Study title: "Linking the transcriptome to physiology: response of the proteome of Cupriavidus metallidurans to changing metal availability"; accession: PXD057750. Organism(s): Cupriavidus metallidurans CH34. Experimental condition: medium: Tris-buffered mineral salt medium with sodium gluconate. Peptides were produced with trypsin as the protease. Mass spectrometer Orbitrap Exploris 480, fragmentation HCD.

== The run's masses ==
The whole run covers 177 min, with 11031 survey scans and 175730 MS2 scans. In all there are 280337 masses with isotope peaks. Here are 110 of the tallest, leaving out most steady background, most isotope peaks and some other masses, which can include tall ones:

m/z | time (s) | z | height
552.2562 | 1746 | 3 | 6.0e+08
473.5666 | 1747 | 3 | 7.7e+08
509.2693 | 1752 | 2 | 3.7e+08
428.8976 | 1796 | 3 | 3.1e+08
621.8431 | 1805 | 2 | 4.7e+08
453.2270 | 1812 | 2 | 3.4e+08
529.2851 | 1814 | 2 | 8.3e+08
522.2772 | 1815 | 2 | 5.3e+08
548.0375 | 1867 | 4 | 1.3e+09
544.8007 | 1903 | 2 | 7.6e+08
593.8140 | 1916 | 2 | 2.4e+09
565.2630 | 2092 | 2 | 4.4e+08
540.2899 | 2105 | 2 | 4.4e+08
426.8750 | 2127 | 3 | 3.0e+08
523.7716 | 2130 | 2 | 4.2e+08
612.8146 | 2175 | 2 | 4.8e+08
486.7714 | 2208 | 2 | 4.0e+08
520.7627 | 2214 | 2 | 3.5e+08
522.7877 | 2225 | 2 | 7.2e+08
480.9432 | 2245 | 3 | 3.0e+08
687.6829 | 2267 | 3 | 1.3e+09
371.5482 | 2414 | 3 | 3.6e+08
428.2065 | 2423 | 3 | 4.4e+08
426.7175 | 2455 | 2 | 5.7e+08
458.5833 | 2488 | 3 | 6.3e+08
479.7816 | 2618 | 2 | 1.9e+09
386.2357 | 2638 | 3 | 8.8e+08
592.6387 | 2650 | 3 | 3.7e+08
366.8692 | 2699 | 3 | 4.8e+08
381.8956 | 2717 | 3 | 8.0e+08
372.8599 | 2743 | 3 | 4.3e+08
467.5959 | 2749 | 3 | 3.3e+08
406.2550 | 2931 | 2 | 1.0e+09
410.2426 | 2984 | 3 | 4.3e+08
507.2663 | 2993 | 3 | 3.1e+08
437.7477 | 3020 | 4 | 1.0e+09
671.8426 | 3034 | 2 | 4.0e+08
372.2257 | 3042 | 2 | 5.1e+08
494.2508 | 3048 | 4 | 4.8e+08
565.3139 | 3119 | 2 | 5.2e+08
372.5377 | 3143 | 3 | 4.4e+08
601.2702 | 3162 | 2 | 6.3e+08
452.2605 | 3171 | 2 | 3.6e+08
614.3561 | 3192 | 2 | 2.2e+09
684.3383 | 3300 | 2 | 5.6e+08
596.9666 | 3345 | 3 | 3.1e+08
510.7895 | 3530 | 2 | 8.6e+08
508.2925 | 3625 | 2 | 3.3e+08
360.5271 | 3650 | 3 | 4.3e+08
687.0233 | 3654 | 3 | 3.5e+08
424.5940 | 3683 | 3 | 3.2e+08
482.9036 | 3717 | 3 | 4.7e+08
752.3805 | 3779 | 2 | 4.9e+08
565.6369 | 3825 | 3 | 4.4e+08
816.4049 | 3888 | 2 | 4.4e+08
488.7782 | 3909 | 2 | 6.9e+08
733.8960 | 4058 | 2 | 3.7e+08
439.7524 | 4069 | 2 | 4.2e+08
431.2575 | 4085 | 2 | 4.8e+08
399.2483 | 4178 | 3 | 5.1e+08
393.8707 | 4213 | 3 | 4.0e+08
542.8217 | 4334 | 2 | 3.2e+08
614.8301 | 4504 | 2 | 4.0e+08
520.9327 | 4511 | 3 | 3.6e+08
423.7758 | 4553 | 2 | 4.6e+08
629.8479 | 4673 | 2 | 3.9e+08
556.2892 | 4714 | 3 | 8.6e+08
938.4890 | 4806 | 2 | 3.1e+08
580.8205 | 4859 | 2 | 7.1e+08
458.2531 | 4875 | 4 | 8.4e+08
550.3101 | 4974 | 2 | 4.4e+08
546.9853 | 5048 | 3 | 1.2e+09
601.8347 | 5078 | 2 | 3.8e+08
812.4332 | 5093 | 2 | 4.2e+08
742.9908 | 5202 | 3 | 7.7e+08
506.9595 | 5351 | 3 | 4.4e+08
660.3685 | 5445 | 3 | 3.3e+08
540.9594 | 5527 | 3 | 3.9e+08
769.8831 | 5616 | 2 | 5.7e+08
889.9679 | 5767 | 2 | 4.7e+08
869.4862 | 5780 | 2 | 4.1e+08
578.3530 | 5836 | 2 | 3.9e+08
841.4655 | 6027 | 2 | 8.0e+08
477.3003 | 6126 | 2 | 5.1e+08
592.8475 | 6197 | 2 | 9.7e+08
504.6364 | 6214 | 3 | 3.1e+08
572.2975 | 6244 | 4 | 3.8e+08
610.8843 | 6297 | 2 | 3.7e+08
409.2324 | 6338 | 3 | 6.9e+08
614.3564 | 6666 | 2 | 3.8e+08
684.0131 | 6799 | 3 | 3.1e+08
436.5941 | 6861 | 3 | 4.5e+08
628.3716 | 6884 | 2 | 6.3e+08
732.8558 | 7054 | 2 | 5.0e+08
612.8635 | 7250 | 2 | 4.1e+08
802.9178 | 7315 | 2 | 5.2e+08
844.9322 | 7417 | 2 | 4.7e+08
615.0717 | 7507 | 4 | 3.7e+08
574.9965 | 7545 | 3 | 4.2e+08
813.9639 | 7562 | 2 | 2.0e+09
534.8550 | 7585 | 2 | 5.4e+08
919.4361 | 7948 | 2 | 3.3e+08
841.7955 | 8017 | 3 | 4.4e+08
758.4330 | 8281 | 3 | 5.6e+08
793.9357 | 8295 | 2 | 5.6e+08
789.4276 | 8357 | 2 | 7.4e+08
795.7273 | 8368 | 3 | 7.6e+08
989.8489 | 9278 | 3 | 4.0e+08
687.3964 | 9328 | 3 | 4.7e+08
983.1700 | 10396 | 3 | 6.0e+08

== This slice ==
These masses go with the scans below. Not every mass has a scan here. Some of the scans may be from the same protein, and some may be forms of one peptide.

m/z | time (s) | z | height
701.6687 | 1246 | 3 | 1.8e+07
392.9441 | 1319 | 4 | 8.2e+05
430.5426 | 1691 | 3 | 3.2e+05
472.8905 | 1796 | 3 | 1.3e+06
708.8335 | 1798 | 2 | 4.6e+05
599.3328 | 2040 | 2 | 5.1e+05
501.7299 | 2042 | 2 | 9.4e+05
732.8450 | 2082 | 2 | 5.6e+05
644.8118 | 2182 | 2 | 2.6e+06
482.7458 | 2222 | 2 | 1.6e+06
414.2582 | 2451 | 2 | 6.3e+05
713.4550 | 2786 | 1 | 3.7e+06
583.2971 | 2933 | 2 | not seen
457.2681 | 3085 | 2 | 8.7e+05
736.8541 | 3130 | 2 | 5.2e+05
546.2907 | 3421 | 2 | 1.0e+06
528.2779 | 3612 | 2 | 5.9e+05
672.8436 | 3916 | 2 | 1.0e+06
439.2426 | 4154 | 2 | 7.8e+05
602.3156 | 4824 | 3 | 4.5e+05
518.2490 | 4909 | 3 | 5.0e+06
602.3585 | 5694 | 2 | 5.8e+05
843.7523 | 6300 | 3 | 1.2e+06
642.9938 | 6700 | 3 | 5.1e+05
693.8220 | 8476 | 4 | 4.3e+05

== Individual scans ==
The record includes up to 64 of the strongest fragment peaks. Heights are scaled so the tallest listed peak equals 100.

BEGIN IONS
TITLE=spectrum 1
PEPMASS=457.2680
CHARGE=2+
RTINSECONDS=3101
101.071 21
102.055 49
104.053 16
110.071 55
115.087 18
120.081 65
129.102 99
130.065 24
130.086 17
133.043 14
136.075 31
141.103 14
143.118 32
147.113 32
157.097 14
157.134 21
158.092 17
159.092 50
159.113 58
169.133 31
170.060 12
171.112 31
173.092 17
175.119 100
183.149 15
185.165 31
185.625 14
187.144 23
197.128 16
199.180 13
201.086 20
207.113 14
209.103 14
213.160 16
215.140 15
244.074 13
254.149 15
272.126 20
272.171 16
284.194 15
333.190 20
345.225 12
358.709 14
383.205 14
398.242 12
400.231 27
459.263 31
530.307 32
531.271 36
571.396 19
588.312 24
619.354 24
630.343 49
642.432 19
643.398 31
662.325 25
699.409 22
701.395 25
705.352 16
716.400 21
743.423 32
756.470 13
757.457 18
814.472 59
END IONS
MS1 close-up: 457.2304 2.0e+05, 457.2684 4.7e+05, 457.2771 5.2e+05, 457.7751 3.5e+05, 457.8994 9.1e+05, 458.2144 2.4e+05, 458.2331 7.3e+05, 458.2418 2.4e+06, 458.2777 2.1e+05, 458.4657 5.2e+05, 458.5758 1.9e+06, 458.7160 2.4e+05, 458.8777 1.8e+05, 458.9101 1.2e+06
Identified fragments: 175.119 (y_1), 400.231 (y_3), 531.271 (y_4), 630.343 (y_5), 743.423 (y_6), 814.472 (y_7), 171.112 (b_2), 284.194 (b_3), 158.092 (y_1-NH3), 383.205 (y_3-NH3), 143.118 (a_2), 101.071 (imm(Q)), 104.053 (imm(M))
Candidate: VAIVMPQR
Probability correct: 0.99
Runners-up: none close
Source protein: Acyl-CoA synthetase (Rmet_1061, Q1LPH9)

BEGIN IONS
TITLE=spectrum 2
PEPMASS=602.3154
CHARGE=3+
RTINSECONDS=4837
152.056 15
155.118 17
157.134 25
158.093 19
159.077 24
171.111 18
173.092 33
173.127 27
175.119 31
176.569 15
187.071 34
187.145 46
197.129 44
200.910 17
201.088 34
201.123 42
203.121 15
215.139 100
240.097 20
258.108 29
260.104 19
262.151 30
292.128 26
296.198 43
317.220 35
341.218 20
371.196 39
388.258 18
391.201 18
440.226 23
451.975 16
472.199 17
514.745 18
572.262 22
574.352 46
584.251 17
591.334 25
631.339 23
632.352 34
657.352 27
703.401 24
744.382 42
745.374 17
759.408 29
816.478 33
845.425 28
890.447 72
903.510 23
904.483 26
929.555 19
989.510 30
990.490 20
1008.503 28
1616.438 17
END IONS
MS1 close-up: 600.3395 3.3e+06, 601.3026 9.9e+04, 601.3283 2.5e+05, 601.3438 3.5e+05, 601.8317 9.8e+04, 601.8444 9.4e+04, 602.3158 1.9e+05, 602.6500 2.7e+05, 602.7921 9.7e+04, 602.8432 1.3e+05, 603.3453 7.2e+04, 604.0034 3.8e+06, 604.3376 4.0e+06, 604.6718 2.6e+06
Identified fragments: 341.218 (y_3), 171.111 (y_3++), 657.352 (y_7), 744.382 (y_8), 845.425 (y_9), 1008.503 (y_10), 201.088 (b_2), 472.199 (b_5), 990.490 (y_10-H2O), 173.092 (a_2)
Candidate: AEEAAVLIYTSGTTGPPK
Probability correct: 0.90
Runners-up: none close
Source protein: Acyl-CoA synthetase (Rmet_1061, Q1LPH9)

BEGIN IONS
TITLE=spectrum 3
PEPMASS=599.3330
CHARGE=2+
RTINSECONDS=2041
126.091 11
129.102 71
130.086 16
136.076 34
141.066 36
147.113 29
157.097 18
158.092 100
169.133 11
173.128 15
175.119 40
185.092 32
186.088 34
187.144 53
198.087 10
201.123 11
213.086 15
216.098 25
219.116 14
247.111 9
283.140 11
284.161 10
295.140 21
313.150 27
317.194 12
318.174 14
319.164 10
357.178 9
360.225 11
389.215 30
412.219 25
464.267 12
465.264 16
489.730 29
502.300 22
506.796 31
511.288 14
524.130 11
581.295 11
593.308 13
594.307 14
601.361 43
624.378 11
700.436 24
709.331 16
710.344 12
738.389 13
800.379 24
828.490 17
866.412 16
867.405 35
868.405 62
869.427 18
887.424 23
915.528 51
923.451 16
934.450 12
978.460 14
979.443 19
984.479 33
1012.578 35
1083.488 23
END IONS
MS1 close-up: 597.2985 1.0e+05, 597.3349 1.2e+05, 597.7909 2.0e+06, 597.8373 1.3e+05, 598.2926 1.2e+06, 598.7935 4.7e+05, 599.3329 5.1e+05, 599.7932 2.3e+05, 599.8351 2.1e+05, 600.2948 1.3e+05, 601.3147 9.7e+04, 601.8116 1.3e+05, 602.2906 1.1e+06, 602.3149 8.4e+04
Identified fragments: 147.113 (y_1), 915.528 (y_9), 1012.578 (y_10), 506.796 (y_10++), 186.088 (b_2), 283.140 (b_3), 129.102 (y_1-H2O), 130.086 (y_1-NH3), 158.092 (a_2)
Candidate: ANPNVKGDAAIK
Probability correct: 0.30
Runners-up: none close
Source protein: DUF3300 domain-containing protein (Rmet_1695, Q1LMQ0), if the peptide is right

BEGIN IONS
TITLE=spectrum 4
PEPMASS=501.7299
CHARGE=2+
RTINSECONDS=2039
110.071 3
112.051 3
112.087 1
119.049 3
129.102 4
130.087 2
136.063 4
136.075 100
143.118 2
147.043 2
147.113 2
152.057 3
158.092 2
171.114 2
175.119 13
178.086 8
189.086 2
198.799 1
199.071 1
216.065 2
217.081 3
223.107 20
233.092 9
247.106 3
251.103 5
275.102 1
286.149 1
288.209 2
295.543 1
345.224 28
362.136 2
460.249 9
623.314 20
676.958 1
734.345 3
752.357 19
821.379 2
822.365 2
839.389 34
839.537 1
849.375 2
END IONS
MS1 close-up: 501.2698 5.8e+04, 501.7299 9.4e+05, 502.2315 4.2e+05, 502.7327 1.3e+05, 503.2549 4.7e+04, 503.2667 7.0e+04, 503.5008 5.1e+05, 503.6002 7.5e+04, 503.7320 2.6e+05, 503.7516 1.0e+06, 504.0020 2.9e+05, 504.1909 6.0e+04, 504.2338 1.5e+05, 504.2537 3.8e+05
Identified fragments: 175.119 (y_1), 345.224 (y_3), 460.249 (y_4), 623.314 (y_5), 752.357 (y_6), 839.389 (y_7), 251.103 (b_2), 158.092 (y_1-NH3), 734.345 (y_6-H2O), 821.379 (y_7-H2O), 822.365 (y_7-NH3), 233.092 (b_2-H2O), 362.136 (b_3-H2O), 223.107 (a_2), 143.118 (int GL-CO), 171.114 (int GL), 189.086 (int SE-CO), 199.071 (int SE-H2O), 217.081 (int SE), 112.087 (imm(R-NH3)), 136.075 (imm(Y))
Candidate: YSEYDGLR
Probability correct: 0.99
Runners-up: none close
Source protein: Acyl-CoA synthetase (Rmet_1061, Q1LPH9)

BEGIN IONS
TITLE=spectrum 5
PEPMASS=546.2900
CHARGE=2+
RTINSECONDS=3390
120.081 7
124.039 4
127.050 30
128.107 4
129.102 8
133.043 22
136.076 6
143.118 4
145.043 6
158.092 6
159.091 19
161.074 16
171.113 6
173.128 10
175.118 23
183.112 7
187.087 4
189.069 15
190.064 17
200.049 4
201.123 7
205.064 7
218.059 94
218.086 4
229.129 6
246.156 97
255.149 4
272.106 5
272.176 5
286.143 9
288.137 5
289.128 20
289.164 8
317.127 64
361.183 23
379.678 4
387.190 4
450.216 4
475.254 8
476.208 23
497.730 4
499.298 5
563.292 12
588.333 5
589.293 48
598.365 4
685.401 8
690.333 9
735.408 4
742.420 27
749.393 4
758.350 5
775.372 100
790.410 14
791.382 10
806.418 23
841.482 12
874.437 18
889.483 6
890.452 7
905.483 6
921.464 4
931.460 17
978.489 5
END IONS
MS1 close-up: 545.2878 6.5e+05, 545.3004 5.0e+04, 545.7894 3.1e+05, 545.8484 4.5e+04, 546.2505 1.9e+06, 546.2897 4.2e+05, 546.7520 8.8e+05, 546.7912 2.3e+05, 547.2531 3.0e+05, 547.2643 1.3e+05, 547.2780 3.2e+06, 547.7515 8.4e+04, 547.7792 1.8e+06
Identified fragments: 475.254 (y_4), 588.333 (y_5), 735.408 (y_6), 921.464 (y_8), 978.489 (y_9), 171.113 (b_2), 286.143 (b_3), 129.102 (y_1-H2O), 387.190 (y_3-NH3), 143.118 (a_2), 120.081 (imm(F))
Candidate: LGDAFLAQEK
Probability correct: 0.90
Runners-up: none close
Source protein: DUF3300 domain-containing protein (Rmet_1695, Q1LMQ0)
Probably mixed in: C[Carbamidomethyl]GVWLDDAR, charge 2, m/z 546.25; its peaks: 175.118 (y_1), 218.059 (b_2), 246.156 (y_2), 317.127 (b_3), 361.183 (y_3), 476.208 (y_4), 589.293 (y_5), 775.372 (y_6), 874.437 (y_7), 931.460 (y_8)

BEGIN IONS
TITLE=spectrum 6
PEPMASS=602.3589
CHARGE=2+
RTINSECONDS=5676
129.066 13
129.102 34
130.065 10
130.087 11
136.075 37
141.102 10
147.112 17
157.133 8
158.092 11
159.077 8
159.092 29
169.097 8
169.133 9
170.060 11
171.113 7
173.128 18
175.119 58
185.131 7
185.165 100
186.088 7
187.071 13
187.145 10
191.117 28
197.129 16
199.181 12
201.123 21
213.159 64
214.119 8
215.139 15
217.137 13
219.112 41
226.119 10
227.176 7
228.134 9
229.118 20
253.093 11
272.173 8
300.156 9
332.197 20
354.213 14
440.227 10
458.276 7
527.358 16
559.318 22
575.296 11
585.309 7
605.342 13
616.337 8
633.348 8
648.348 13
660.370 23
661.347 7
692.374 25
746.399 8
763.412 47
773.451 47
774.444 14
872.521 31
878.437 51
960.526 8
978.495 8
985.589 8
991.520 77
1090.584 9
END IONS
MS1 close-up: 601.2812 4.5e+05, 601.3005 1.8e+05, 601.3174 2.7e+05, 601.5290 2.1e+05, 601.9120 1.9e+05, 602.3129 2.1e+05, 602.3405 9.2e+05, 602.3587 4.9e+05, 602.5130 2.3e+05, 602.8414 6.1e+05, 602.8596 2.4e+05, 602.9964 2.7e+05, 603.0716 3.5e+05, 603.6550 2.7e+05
Identified fragments: 175.119 (y_1), 559.318 (y_5), 660.370 (y_6), 773.451 (y_7), 872.521 (y_8), 219.112 (b_2), 332.197 (b_3), 158.092 (y_1-NH3), 191.117 (a_2)
Candidate: AFIVLTPSVTR
Probability correct: 0.99
Runners-up: none close
Source protein: Acyl-CoA synthetase (Rmet_1061, Q1LPH9)
Probably mixed in: IVLDASFSPVR, charge 2, m/z 602.34; its peaks: 213.159 (b_2), 605.342 (y_5), 692.374 (y_6), 763.412 (y_7), 878.437 (y_8), 991.520 (y_9), 1090.584 (y_10)

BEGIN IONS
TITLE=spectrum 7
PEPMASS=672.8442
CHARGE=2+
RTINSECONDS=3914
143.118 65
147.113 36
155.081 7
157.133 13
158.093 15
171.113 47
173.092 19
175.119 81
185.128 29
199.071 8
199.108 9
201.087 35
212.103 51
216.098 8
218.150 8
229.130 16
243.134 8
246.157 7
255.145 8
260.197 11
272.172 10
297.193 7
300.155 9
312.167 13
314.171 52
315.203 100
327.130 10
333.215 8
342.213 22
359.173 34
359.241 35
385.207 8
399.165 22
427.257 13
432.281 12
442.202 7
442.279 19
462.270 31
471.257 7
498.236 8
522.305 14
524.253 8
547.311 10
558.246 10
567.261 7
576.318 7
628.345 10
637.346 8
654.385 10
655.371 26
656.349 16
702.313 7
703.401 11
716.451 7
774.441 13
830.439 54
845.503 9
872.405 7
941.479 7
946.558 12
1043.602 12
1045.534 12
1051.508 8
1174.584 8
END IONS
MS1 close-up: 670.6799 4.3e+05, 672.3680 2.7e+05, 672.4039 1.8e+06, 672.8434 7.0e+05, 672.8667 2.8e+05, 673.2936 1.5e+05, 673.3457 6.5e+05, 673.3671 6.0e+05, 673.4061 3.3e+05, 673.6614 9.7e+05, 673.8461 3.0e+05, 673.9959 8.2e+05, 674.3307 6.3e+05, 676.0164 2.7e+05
Identified fragments: 147.113 (y_1), 333.215 (y_3), 432.281 (y_4), 547.311 (y_5), 830.439 (y_7), 1045.534 (y_9), 1174.584 (y_10), 171.113 (b_2), 300.155 (b_3), 315.203 (y_3-H2O), 941.479 (y_8-NH3), 143.118 (a_2), 399.165 (int PWD), 498.236 (int PWDV)
Candidate: AVESQPWDVSVK
Probability correct: 0.99
Runners-up: none close
Source protein: DUF3300 domain-containing protein (Rmet_1695, Q1LMQ0)

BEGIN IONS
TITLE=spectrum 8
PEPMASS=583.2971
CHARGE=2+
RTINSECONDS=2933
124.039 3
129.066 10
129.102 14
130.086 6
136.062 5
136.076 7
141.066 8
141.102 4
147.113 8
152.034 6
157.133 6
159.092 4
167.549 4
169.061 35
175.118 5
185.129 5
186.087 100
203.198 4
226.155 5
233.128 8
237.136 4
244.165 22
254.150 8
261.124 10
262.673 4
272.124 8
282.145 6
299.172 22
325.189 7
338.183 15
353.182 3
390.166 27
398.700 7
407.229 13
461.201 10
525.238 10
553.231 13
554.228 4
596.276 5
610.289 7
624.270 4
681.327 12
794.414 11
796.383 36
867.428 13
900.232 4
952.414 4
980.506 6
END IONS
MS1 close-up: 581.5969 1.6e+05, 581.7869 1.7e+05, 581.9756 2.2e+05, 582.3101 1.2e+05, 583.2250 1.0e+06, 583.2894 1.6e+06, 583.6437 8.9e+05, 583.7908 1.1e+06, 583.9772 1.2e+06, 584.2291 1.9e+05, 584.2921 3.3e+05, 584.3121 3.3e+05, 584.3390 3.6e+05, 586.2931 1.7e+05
Identified fragments: 147.113 (y_1), 244.165 (y_2), 407.229 (y_3), 796.383 (y_6), 398.700 (y_6++), 867.428 (y_7), 980.506 (y_8), 186.087 (b_2), 299.172 (b_3), 129.102 (y_1-H2O), 130.086 (y_1-NH3), 226.155 (y_2-H2O), 681.327 (y_5-H2O), 169.061 (b_2-NH3), 282.145 (b_3-NH3), 353.182 (b_4-NH3), 157.133 (int LA-CO), 185.129 (int LA), 233.128 (int PY-CO), 261.124 (int PY), 390.166 (int PYE), 461.201 (int APYE), 553.231 (int PYEY), 136.076 (imm(Y))
Candidate: GQLAPYEYPK
Probability correct: 0.99
Runners-up: none close
Source protein: Acyl-CoA synthetase (Rmet_1061, Q1LPH9)

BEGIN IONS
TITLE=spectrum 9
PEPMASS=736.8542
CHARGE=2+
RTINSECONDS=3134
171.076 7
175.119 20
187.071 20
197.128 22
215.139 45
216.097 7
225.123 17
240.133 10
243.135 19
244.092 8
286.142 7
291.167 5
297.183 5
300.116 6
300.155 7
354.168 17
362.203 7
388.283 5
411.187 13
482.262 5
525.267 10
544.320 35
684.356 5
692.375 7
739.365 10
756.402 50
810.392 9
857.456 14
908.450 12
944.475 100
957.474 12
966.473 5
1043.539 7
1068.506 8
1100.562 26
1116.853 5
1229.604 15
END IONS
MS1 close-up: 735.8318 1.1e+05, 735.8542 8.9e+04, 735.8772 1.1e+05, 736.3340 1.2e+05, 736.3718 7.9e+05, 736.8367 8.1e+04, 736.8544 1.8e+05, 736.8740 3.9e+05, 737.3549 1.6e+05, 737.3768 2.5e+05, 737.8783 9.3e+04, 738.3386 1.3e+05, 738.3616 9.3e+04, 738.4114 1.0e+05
Identified fragments: 291.167 (y_3), 362.203 (y_4), 525.267 (y_5), 739.365 (y_7), 810.392 (y_8), 957.474 (y_9), 216.097 (b_2), 1068.506 (y_10-NH3), 300.116 (b_3-NH3)
Candidate: QSTAQFADVYAGSK
Probability correct: 0.90
Runners-up: none close
Source protein: Flagellar hook protein FlgE (flgE, Q1LGW7)

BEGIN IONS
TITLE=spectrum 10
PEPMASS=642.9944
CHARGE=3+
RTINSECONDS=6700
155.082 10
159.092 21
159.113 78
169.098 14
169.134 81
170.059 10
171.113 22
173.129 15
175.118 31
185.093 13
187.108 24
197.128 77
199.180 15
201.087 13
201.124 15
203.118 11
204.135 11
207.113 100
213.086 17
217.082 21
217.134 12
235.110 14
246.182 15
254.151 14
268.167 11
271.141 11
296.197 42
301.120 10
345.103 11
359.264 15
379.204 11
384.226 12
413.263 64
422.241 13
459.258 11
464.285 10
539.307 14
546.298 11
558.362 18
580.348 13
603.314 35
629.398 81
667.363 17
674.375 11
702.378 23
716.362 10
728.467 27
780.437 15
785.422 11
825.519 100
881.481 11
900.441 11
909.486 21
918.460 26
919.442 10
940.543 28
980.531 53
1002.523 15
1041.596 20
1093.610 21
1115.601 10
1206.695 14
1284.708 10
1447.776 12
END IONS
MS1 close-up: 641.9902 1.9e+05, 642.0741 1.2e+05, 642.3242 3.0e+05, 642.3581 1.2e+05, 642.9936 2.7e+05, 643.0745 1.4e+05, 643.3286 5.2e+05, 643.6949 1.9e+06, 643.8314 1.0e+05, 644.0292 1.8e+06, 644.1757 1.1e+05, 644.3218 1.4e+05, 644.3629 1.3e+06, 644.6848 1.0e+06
Identified fragments: 175.118 (y_1), 539.307 (y_4), 667.363 (y_5), 780.437 (y_6), 909.486 (y_7), 980.531 (y_8), 1093.610 (y_9), 1206.695 (y_10), 235.110 (b_2), 207.113 (a_2)
Candidate: SFDNDAALIAELQQHVR
Probability correct: 0.99
Runners-up: none close
Source protein: Acyl-CoA synthetase (Rmet_1061, Q1LPH9)

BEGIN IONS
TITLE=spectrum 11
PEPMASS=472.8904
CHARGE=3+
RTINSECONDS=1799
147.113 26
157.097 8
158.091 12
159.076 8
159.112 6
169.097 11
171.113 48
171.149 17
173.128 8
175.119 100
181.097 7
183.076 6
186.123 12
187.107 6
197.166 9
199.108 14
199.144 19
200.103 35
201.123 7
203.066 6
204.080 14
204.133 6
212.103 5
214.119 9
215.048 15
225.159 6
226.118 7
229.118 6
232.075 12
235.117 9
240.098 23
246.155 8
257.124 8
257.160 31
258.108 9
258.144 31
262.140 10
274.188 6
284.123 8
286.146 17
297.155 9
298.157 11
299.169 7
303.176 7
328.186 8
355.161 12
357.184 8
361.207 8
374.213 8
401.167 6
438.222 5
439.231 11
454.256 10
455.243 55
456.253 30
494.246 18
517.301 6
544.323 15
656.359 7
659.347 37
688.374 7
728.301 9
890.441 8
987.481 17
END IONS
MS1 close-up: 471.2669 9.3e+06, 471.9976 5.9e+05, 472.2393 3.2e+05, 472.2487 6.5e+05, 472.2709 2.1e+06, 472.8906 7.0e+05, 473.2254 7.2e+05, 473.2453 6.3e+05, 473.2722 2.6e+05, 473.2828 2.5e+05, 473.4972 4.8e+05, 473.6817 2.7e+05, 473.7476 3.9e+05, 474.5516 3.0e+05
Identified fragments: 147.113 (y_1), 688.374 (y_5), 890.441 (y_7), 987.481 (y_8), 494.246 (y_8++), 232.075 (b_2), 204.080 (a_2)
Candidate: AC[Carbamidomethyl]PTPSDHYQLK
Probability correct: 0.85
Runners-up: none close
Source protein: Acyl-CoA synthetase (Rmet_1061, Q1LPH9)

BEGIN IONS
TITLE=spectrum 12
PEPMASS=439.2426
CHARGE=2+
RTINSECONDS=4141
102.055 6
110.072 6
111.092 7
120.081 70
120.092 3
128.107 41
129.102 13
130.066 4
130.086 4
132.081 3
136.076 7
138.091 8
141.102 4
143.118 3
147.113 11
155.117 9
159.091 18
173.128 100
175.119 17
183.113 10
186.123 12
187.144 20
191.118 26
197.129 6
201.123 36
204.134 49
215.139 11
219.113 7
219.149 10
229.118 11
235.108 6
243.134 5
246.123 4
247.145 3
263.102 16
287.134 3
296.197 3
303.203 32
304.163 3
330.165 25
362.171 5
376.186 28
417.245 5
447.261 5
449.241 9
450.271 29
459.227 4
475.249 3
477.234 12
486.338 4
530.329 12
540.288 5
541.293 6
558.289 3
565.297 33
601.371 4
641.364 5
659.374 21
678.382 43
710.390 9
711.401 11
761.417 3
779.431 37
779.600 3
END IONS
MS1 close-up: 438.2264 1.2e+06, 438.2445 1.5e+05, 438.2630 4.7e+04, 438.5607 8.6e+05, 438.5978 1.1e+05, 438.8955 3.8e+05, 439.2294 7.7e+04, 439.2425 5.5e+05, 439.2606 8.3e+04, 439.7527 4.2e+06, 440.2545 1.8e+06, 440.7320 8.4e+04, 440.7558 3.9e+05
Identified fragments: 175.119 (y_1), 304.163 (y_2), 417.245 (y_3), 530.329 (y_4), 659.374 (y_5), 219.113 (b_2), 287.134 (y_2-NH3), 641.364 (y_5-H2O), 191.118 (a_2), 102.055 (imm(E)), 120.081 (imm(F))
Candidate: AFELLER
Probability correct: 0.80
Runners-up: none close
Source protein: Acyl-CoA synthetase (Rmet_1061, Q1LPH9), if the peptide is right
Probably mixed in: VTLDFVGK, charge 2, m/z 439.75; its peaks: 147.113 (y_1), 201.123 (b_2), 204.134 (y_2), 303.203 (y_3), 450.271 (y_4), 565.297 (y_5), 678.382 (y_6), 779.431 (y_7)

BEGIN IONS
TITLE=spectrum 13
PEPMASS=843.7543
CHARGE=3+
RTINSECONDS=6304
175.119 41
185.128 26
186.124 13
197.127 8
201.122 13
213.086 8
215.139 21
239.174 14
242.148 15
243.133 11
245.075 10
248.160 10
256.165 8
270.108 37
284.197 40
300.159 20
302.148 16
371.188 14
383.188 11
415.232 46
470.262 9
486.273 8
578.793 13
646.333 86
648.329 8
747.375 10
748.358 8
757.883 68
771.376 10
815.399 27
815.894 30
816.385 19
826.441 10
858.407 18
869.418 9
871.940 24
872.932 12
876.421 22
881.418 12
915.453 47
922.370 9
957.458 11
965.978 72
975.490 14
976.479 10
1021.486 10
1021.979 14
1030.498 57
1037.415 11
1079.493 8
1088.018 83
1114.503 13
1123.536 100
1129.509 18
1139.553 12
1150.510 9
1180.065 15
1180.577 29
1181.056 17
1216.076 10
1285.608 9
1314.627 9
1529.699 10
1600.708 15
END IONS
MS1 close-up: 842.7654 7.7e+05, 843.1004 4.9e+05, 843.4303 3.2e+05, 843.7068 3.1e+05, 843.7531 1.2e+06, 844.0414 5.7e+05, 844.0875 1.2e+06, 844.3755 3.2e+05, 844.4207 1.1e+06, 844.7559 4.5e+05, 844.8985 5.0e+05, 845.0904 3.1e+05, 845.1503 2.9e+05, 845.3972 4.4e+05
Identified fragments: 175.119 (y_1), 646.333 (y_5), 858.407 (y_7), 578.793 (y_10++), 757.883 (y_13++), 815.399 (y_14++), 871.940 (y_15++), 915.453 (y_16++), 965.978 (y_17++), 1030.498 (y_18++), 1088.018 (y_19++), 1123.536 (y_20++), 1180.065 (y_21++), 284.197 (b_3), 470.262 (b_5), 186.124 (y_3-H2O++), 1139.553 (y_10-NH3), 957.458 (y_17-NH3++), 1021.486 (y_18-H2O++), 1021.979 (y_18-NH3++), 1079.493 (y_19-NH3++), 185.128 (int AI), 197.127 (int TL-H2O), 201.122 (int SI), 213.086 (int PD), 215.139 (int TL), 245.075 (int DE), 256.165 (int AIA), 815.894 (y_14++ iso1)
Candidate: VAIADETSIDNMLAARPDC[Carbamidomethyl]PTLR
Probability correct: 0.99
Runners-up: none close
Source protein: Acyl-CoA synthetase (Rmet_1061, Q1LPH9)

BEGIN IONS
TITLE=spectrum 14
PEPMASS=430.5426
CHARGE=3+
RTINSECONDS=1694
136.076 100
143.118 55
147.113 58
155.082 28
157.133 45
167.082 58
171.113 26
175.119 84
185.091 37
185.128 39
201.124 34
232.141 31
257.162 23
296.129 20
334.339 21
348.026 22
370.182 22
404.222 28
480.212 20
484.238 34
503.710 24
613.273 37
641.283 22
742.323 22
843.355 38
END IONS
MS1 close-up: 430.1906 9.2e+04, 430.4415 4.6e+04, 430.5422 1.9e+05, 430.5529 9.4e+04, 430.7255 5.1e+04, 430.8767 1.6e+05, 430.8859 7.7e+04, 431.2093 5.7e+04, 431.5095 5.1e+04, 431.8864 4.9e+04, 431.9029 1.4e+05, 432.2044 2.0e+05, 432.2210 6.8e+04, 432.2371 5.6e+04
Identified fragments: 175.119 (y_1), 232.141 (y_2), 613.273 (y_5), 742.323 (y_6), 843.355 (y_7), 503.710 (y_8++), 185.128 (b_2), 157.133 (a_2), 143.118 (int AV-CO), 171.113 (int AV), 136.076 (imm(Y))
Candidate: IAVYTEHEDGR
Probability correct: 0.98
Runners-up: none close
Source protein: Acyl-CoA synthetase (Rmet_1061, Q1LPH9)

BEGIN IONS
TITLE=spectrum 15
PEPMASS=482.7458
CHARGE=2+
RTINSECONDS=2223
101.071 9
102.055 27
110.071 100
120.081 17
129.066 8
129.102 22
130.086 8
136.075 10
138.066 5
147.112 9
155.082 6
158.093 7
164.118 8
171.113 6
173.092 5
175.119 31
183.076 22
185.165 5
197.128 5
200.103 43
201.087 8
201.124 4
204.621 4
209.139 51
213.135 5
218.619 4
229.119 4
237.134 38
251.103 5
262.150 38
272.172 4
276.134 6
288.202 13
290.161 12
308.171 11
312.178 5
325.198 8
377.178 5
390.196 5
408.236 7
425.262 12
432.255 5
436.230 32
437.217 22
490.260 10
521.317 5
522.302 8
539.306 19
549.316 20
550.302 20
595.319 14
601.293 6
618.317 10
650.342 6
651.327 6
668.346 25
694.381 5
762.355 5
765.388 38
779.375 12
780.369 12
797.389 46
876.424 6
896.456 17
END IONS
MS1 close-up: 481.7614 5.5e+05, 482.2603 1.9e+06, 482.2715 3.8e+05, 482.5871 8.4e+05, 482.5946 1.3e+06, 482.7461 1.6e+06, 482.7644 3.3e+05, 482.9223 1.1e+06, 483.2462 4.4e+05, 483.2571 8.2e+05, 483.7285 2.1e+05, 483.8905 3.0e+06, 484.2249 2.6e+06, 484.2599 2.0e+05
Identified fragments: 175.119 (y_1), 262.150 (y_2), 377.178 (y_3), 490.260 (y_4), 618.317 (y_5), 765.388 (y_6), 200.103 (b_2), 158.093 (y_1-NH3), 601.293 (y_5-NH3), 876.424 (y_7-NH3), 183.076 (b_2-NH3), 101.071 (imm(Q)), 120.081 (imm(F))
Candidate: AQFQLDSR
Probability correct: 0.98
Runners-up: none close
Source protein: Flagellar hook protein FlgE (flgE, Q1LGW7)
Probably mixed in: HVAQLVEENHLR, charge 3, m/z 482.26; its peaks: 237.134 (b_2), 288.202 (y_2), 308.171 (b_3), 425.262 (y_3), 436.230 (b_4), 539.306 (y_4), 549.316 (b_5), 668.346 (y_5), 797.389 (y_6), 896.456 (y_7)

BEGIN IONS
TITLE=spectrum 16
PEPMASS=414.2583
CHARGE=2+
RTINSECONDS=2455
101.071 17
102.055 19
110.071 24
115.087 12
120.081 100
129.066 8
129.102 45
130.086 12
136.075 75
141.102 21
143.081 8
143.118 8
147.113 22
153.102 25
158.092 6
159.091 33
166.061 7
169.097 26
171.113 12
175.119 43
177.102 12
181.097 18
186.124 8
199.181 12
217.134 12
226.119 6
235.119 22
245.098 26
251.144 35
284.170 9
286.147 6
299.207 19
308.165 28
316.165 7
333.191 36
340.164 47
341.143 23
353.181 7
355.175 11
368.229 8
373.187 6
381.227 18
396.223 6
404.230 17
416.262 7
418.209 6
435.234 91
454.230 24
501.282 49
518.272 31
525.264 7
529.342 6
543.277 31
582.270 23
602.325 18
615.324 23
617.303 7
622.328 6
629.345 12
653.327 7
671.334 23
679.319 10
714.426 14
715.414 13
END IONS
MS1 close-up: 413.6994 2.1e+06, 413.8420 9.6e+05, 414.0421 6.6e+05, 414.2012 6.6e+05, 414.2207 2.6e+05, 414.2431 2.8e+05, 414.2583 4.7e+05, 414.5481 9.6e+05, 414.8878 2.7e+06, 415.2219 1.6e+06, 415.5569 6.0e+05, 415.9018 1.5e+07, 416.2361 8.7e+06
Identified fragments: 175.119 (y_1), 416.262 (y_3), 529.342 (y_4), 714.426 (y_6), 171.113 (b_2), 158.092 (y_1-NH3), 153.102 (b_2-H2O), 143.118 (a_2), 101.071 (imm(Q))
Candidate: LGQLLQR
Probability correct: 0.75
Runners-up: none close
Source protein: Response regulator containing a LytTR DNA-binding domain (lytT, Q1LNL2), if the peptide is right

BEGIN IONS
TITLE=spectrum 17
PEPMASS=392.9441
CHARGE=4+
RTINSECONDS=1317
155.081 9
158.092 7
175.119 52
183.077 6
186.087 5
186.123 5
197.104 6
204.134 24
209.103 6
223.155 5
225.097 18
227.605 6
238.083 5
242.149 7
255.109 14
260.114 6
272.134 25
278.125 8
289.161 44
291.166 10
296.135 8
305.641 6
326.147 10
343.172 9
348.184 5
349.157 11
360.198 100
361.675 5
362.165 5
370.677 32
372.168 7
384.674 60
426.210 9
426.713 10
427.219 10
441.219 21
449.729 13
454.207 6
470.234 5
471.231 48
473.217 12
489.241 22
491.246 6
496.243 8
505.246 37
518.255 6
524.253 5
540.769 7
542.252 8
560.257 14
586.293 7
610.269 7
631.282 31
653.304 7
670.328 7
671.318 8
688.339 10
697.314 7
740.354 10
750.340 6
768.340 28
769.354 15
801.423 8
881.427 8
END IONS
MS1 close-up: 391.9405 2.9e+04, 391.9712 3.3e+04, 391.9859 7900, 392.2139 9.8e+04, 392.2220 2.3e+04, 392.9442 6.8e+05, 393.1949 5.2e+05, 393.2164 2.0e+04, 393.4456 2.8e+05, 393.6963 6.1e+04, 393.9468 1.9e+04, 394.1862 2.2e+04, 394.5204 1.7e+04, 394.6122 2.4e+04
Identified fragments: 175.119 (y_1), 289.161 (y_2), 360.198 (y_3), 489.241 (y_4), 688.339 (y_6), 801.423 (y_7), 296.135 (b_3), 631.282 (b_6), 768.340 (b_7), 384.674 (b_7++), 881.427 (b_8), 441.219 (b_8++), 505.246 (b_9++), 540.769 (b_10++), 158.092 (y_1-NH3), 272.134 (y_2-NH3), 343.172 (y_3-NH3), 471.231 (y_4-H2O), 670.328 (y_6-H2O), 740.354 (y_13-H2O++), 278.125 (b_3-H2O), 496.243 (b_9-H2O++), 186.087 (int AN), 197.104 (int SH-CO), 209.103 (int AH), 225.097 (int SH), 242.149 (int IQ), 326.147 (int SHT), 372.168 (int YAH), 473.217 (int HTYA)
Candidate: ASHTYAHIQAEANR
Probability correct: 0.99
Runners-up: none close
Source protein: Acyl-CoA synthetase (Rmet_1061, Q1LPH9)

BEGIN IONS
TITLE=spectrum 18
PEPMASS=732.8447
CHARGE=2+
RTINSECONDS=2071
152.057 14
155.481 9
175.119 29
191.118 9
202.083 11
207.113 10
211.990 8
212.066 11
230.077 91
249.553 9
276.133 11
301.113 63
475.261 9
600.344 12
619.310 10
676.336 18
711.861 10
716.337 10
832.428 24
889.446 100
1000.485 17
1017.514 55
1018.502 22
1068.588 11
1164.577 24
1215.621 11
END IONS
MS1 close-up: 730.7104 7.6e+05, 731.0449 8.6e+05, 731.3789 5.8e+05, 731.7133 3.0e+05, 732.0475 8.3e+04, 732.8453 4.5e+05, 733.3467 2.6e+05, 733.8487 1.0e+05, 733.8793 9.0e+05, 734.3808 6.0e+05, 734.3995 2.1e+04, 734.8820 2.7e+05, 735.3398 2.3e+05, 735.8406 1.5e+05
Identified fragments: 175.119 (y_1), 475.261 (y_4), 619.310 (y_6), 676.336 (y_7), 832.428 (y_9), 889.446 (y_10), 1017.514 (y_11), 1164.577 (y_12), 230.077 (b_2), 301.113 (b_3), 716.337 (y_8-NH3), 1000.485 (y_11-NH3), 212.066 (b_2-H2O), 202.083 (a_2), 276.133 (int FQ)
Candidate: DNAFQGVGGGSTAQR
Probability correct: 0.99
Runners-up: none close
Source protein: DUF3300 domain-containing protein (Rmet_1695, Q1LMQ0)

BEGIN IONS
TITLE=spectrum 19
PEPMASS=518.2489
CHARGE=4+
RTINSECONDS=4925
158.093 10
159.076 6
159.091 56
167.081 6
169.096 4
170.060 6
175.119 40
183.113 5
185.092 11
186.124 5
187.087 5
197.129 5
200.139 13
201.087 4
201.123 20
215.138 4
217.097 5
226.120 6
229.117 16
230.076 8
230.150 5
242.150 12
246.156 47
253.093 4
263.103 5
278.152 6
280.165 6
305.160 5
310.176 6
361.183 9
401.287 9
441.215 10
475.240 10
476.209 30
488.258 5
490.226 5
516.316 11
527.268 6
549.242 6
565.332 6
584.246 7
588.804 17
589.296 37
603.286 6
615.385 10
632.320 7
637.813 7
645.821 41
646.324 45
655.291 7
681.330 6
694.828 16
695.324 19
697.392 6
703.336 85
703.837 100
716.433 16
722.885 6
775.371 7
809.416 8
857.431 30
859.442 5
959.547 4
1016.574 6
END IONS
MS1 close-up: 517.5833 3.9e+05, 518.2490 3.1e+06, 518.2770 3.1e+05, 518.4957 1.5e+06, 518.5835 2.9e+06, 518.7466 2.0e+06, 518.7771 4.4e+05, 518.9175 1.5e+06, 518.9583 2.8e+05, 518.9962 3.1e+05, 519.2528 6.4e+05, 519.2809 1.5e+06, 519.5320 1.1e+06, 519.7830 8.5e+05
Identified fragments: no ion series assigned
Candidate: unidentified

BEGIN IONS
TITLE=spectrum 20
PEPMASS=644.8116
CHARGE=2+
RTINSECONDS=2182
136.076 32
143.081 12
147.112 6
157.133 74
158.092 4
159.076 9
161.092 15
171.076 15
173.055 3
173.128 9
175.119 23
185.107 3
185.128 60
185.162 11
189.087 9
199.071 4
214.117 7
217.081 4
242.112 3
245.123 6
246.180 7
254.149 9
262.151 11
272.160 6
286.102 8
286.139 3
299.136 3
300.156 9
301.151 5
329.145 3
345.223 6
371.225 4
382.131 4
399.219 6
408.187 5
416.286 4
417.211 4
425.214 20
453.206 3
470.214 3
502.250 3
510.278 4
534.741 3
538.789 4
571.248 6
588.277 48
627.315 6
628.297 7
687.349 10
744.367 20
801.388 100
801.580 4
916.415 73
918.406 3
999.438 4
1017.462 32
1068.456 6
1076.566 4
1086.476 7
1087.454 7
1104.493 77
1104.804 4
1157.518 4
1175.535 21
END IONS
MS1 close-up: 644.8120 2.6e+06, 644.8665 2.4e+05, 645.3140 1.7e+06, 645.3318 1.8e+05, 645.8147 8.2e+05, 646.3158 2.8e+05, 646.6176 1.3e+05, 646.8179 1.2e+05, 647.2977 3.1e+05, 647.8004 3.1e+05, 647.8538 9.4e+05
Identified fragments: 175.119 (y_1), 262.151 (y_2), 425.214 (y_3), 588.277 (y_4), 687.349 (y_5), 744.367 (y_6), 801.388 (y_7), 916.415 (y_8), 1017.462 (y_9), 1104.493 (y_10), 1175.535 (y_11), 185.128 (b_2), 272.160 (b_3), 158.092 (y_1-NH3), 245.123 (y_2-NH3), 408.187 (y_3-NH3), 571.248 (y_4-NH3), 1086.476 (y_10-H2O), 1157.518 (y_11-H2O), 254.149 (b_3-H2O), 157.133 (a_2), 159.076 (int AS), 161.092 (int ST-CO), 171.076 (int ST-H2O), 173.055 (int DG), 189.087 (int ST), 199.071 (int TD-H2O), 214.117 (int GGV), 217.081 (int TD), 329.145 (int DGGV), 136.076 (imm(Y))
Candidate: LASTDGGVYYSR
Probability correct: 0.99
Runners-up: none close
Source protein: Flagellar hook protein FlgE (flgE, Q1LGW7)

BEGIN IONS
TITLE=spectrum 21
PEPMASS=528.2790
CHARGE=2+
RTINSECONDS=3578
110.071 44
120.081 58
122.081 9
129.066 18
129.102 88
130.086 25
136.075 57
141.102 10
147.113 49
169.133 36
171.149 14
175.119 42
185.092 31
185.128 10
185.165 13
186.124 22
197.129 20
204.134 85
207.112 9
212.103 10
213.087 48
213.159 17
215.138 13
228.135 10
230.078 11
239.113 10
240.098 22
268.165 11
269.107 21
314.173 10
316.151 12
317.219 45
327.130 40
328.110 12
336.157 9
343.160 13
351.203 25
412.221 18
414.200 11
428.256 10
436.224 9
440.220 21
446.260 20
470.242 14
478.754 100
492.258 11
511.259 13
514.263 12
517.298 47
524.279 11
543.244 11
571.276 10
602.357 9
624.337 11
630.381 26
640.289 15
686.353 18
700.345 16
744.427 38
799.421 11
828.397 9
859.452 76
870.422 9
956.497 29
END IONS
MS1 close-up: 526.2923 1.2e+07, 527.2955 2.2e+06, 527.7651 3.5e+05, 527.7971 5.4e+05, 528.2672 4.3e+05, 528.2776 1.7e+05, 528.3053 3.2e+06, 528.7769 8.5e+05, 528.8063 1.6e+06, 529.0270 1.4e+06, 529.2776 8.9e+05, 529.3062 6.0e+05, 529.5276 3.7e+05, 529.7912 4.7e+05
Identified fragments: 147.113 (y_1), 204.134 (y_2), 351.203 (y_3), 514.263 (y_4), 686.353 (y_6), 799.421 (y_7), 129.102 (y_1-H2O), 130.086 (y_1-NH3), 186.124 (y_2-H2O), 239.113 (b_2-H2O), 240.098 (b_2-NH3), 524.279 (b_5-H2O), 336.157 (int TAY), 120.081 (imm(F)), 136.075 (imm(Y))
Candidate: QQLTAYFGK
Probability correct: 0.95
Runners-up: none close
Source protein: Flagellar hook protein FlgE (flgE, Q1LGW7)
Probably mixed in: VPDNLAELGK, charge 2, m/z 528.29; its peaks: 197.129 (b_2), 317.219 (y_3), 446.260 (y_4), 517.298 (y_5), 630.381 (y_6), 744.427 (y_7), 859.452 (y_8), 956.497 (y_9)

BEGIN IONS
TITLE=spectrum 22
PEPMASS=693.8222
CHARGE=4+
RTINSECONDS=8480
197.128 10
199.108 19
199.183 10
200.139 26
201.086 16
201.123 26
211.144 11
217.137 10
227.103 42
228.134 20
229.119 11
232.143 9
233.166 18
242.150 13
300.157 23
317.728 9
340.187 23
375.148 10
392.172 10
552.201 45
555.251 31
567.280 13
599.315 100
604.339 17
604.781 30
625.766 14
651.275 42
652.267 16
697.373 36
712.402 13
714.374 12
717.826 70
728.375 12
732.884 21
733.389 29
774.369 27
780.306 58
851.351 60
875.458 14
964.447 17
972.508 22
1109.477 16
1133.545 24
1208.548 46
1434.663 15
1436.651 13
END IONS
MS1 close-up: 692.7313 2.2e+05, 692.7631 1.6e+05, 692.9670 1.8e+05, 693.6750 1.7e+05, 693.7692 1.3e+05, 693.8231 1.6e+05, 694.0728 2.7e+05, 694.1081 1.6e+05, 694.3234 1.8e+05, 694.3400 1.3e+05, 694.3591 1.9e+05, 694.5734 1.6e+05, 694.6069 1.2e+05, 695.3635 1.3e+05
Identified fragments: 232.143 (y_2), 392.172 (y_3), 552.201 (y_4), 651.275 (y_5), 780.306 (y_6), 851.351 (y_7), 964.447 (y_8), 1109.477 (b_9), 555.251 (b_9++), 1208.548 (b_10), 604.781 (b_10++), 1434.663 (b_12), 717.826 (b_12++), 774.369 (b_13++), 375.148 (y_3-NH3), 197.128 (int VP), 199.108 (int PE-CO), 200.139 (int NL-CO), 201.086 (int AE), 201.123 (int EV-CO), 227.103 (int PE), 228.134 (int NL), 229.119 (int EV), 300.157 (int AEV), 340.187 (int PEI)
Candidate: ALHDSFHWDVPEIFNLAEVC[Carbamidomethyl]C[Carbamidomethyl]GR
Probability correct: 0.99
Runners-up: none close
Source protein: Acyl-CoA synthetase (Rmet_1061, Q1LPH9)

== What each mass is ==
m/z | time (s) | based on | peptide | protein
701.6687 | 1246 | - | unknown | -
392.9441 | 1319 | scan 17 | ASHTYAHIQAEANR | Acyl-CoA synthetase (Q1LPH9)
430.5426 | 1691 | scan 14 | IAVYTEHEDGR | Acyl-CoA synthetase (Q1LPH9)
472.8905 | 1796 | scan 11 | AC[Carbamidomethyl]PTPSDHYQLK | Acyl-CoA synthetase (Q1LPH9)
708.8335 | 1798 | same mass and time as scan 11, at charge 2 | AC[Carbamidomethyl]PTPSDHYQLK | Acyl-CoA synthetase (Q1LPH9)
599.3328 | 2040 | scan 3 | ANPNVKGDAAIK (only a guess) | DUF3300 domain-containing protein (Q1LMQ0), if the peptide is right
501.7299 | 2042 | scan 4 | YSEYDGLR | Acyl-CoA synthetase (Q1LPH9)
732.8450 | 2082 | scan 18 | DNAFQGVGGGSTAQR | DUF3300 domain-containing protein (Q1LMQ0)
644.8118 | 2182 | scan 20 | LASTDGGVYYSR | flgE
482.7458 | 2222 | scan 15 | AQFQLDSR | flgE
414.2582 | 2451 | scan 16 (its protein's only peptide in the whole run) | LGQLLQR (uncertain) | lytT, if the peptide is right (rests on one peptide)
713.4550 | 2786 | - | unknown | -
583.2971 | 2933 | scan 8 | GQLAPYEYPK | Acyl-CoA synthetase (Q1LPH9)
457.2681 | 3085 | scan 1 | VAIVMPQR | Acyl-CoA synthetase (Q1LPH9)
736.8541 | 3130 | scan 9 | QSTAQFADVYAGSK | flgE
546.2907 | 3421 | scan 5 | LGDAFLAQEK | DUF3300 domain-containing protein (Q1LMQ0)
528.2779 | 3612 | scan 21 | QQLTAYFGK | flgE
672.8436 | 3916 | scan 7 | AVESQPWDVSVK | DUF3300 domain-containing protein (Q1LMQ0)
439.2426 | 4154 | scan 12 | AFELLER (uncertain) | Acyl-CoA synthetase (Q1LPH9), if the peptide is right
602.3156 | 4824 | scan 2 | AEEAAVLIYTSGTTGPPK | Acyl-CoA synthetase (Q1LPH9)
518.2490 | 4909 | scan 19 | unknown | -
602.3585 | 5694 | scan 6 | AFIVLTPSVTR | Acyl-CoA synthetase (Q1LPH9)
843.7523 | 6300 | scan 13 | VAIADETSIDNMLAARPDC[Carbamidomethyl]PTLR | Acyl-CoA synthetase (Q1LPH9)
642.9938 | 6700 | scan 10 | SFDNDAALIAELQQHVR | Acyl-CoA synthetase (Q1LPH9)
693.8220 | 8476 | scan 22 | ALHDSFHWDVPEIFNLAEVC[Carbamidomethyl]C[Carbamidomethyl]GR | Acyl-CoA synthetase (Q1LPH9)

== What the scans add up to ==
- Scans 1, 2, 4, 6, 8, 10, 11, 13, 14, 17 and 22: 11 peptides of Acyl-CoA synthetase (Rmet_1061, Q1LPH9). These scans cover residues 34-56, 67-77, 79-92, 108-115, 155-177, 211-228, 321-332, 450-457 and 524-561 of its 595 residues. Scan 12 may belong here too.
- Scans 5, 7 and 18: 3 peptides of DUF3300 domain-containing protein (Rmet_1695, Q1LMQ0). These scans cover residues 88-99, 121-130 and 417-431 of its 489 residues. Scan 3 may belong here too.
- Scans 9, 15, 20 and 21: 4 peptides of Flagellar hook protein FlgE (flgE, Q1LGW7). These scans cover residues 34-47, 86-97, 151-158 and 199-207 of its 415 residues.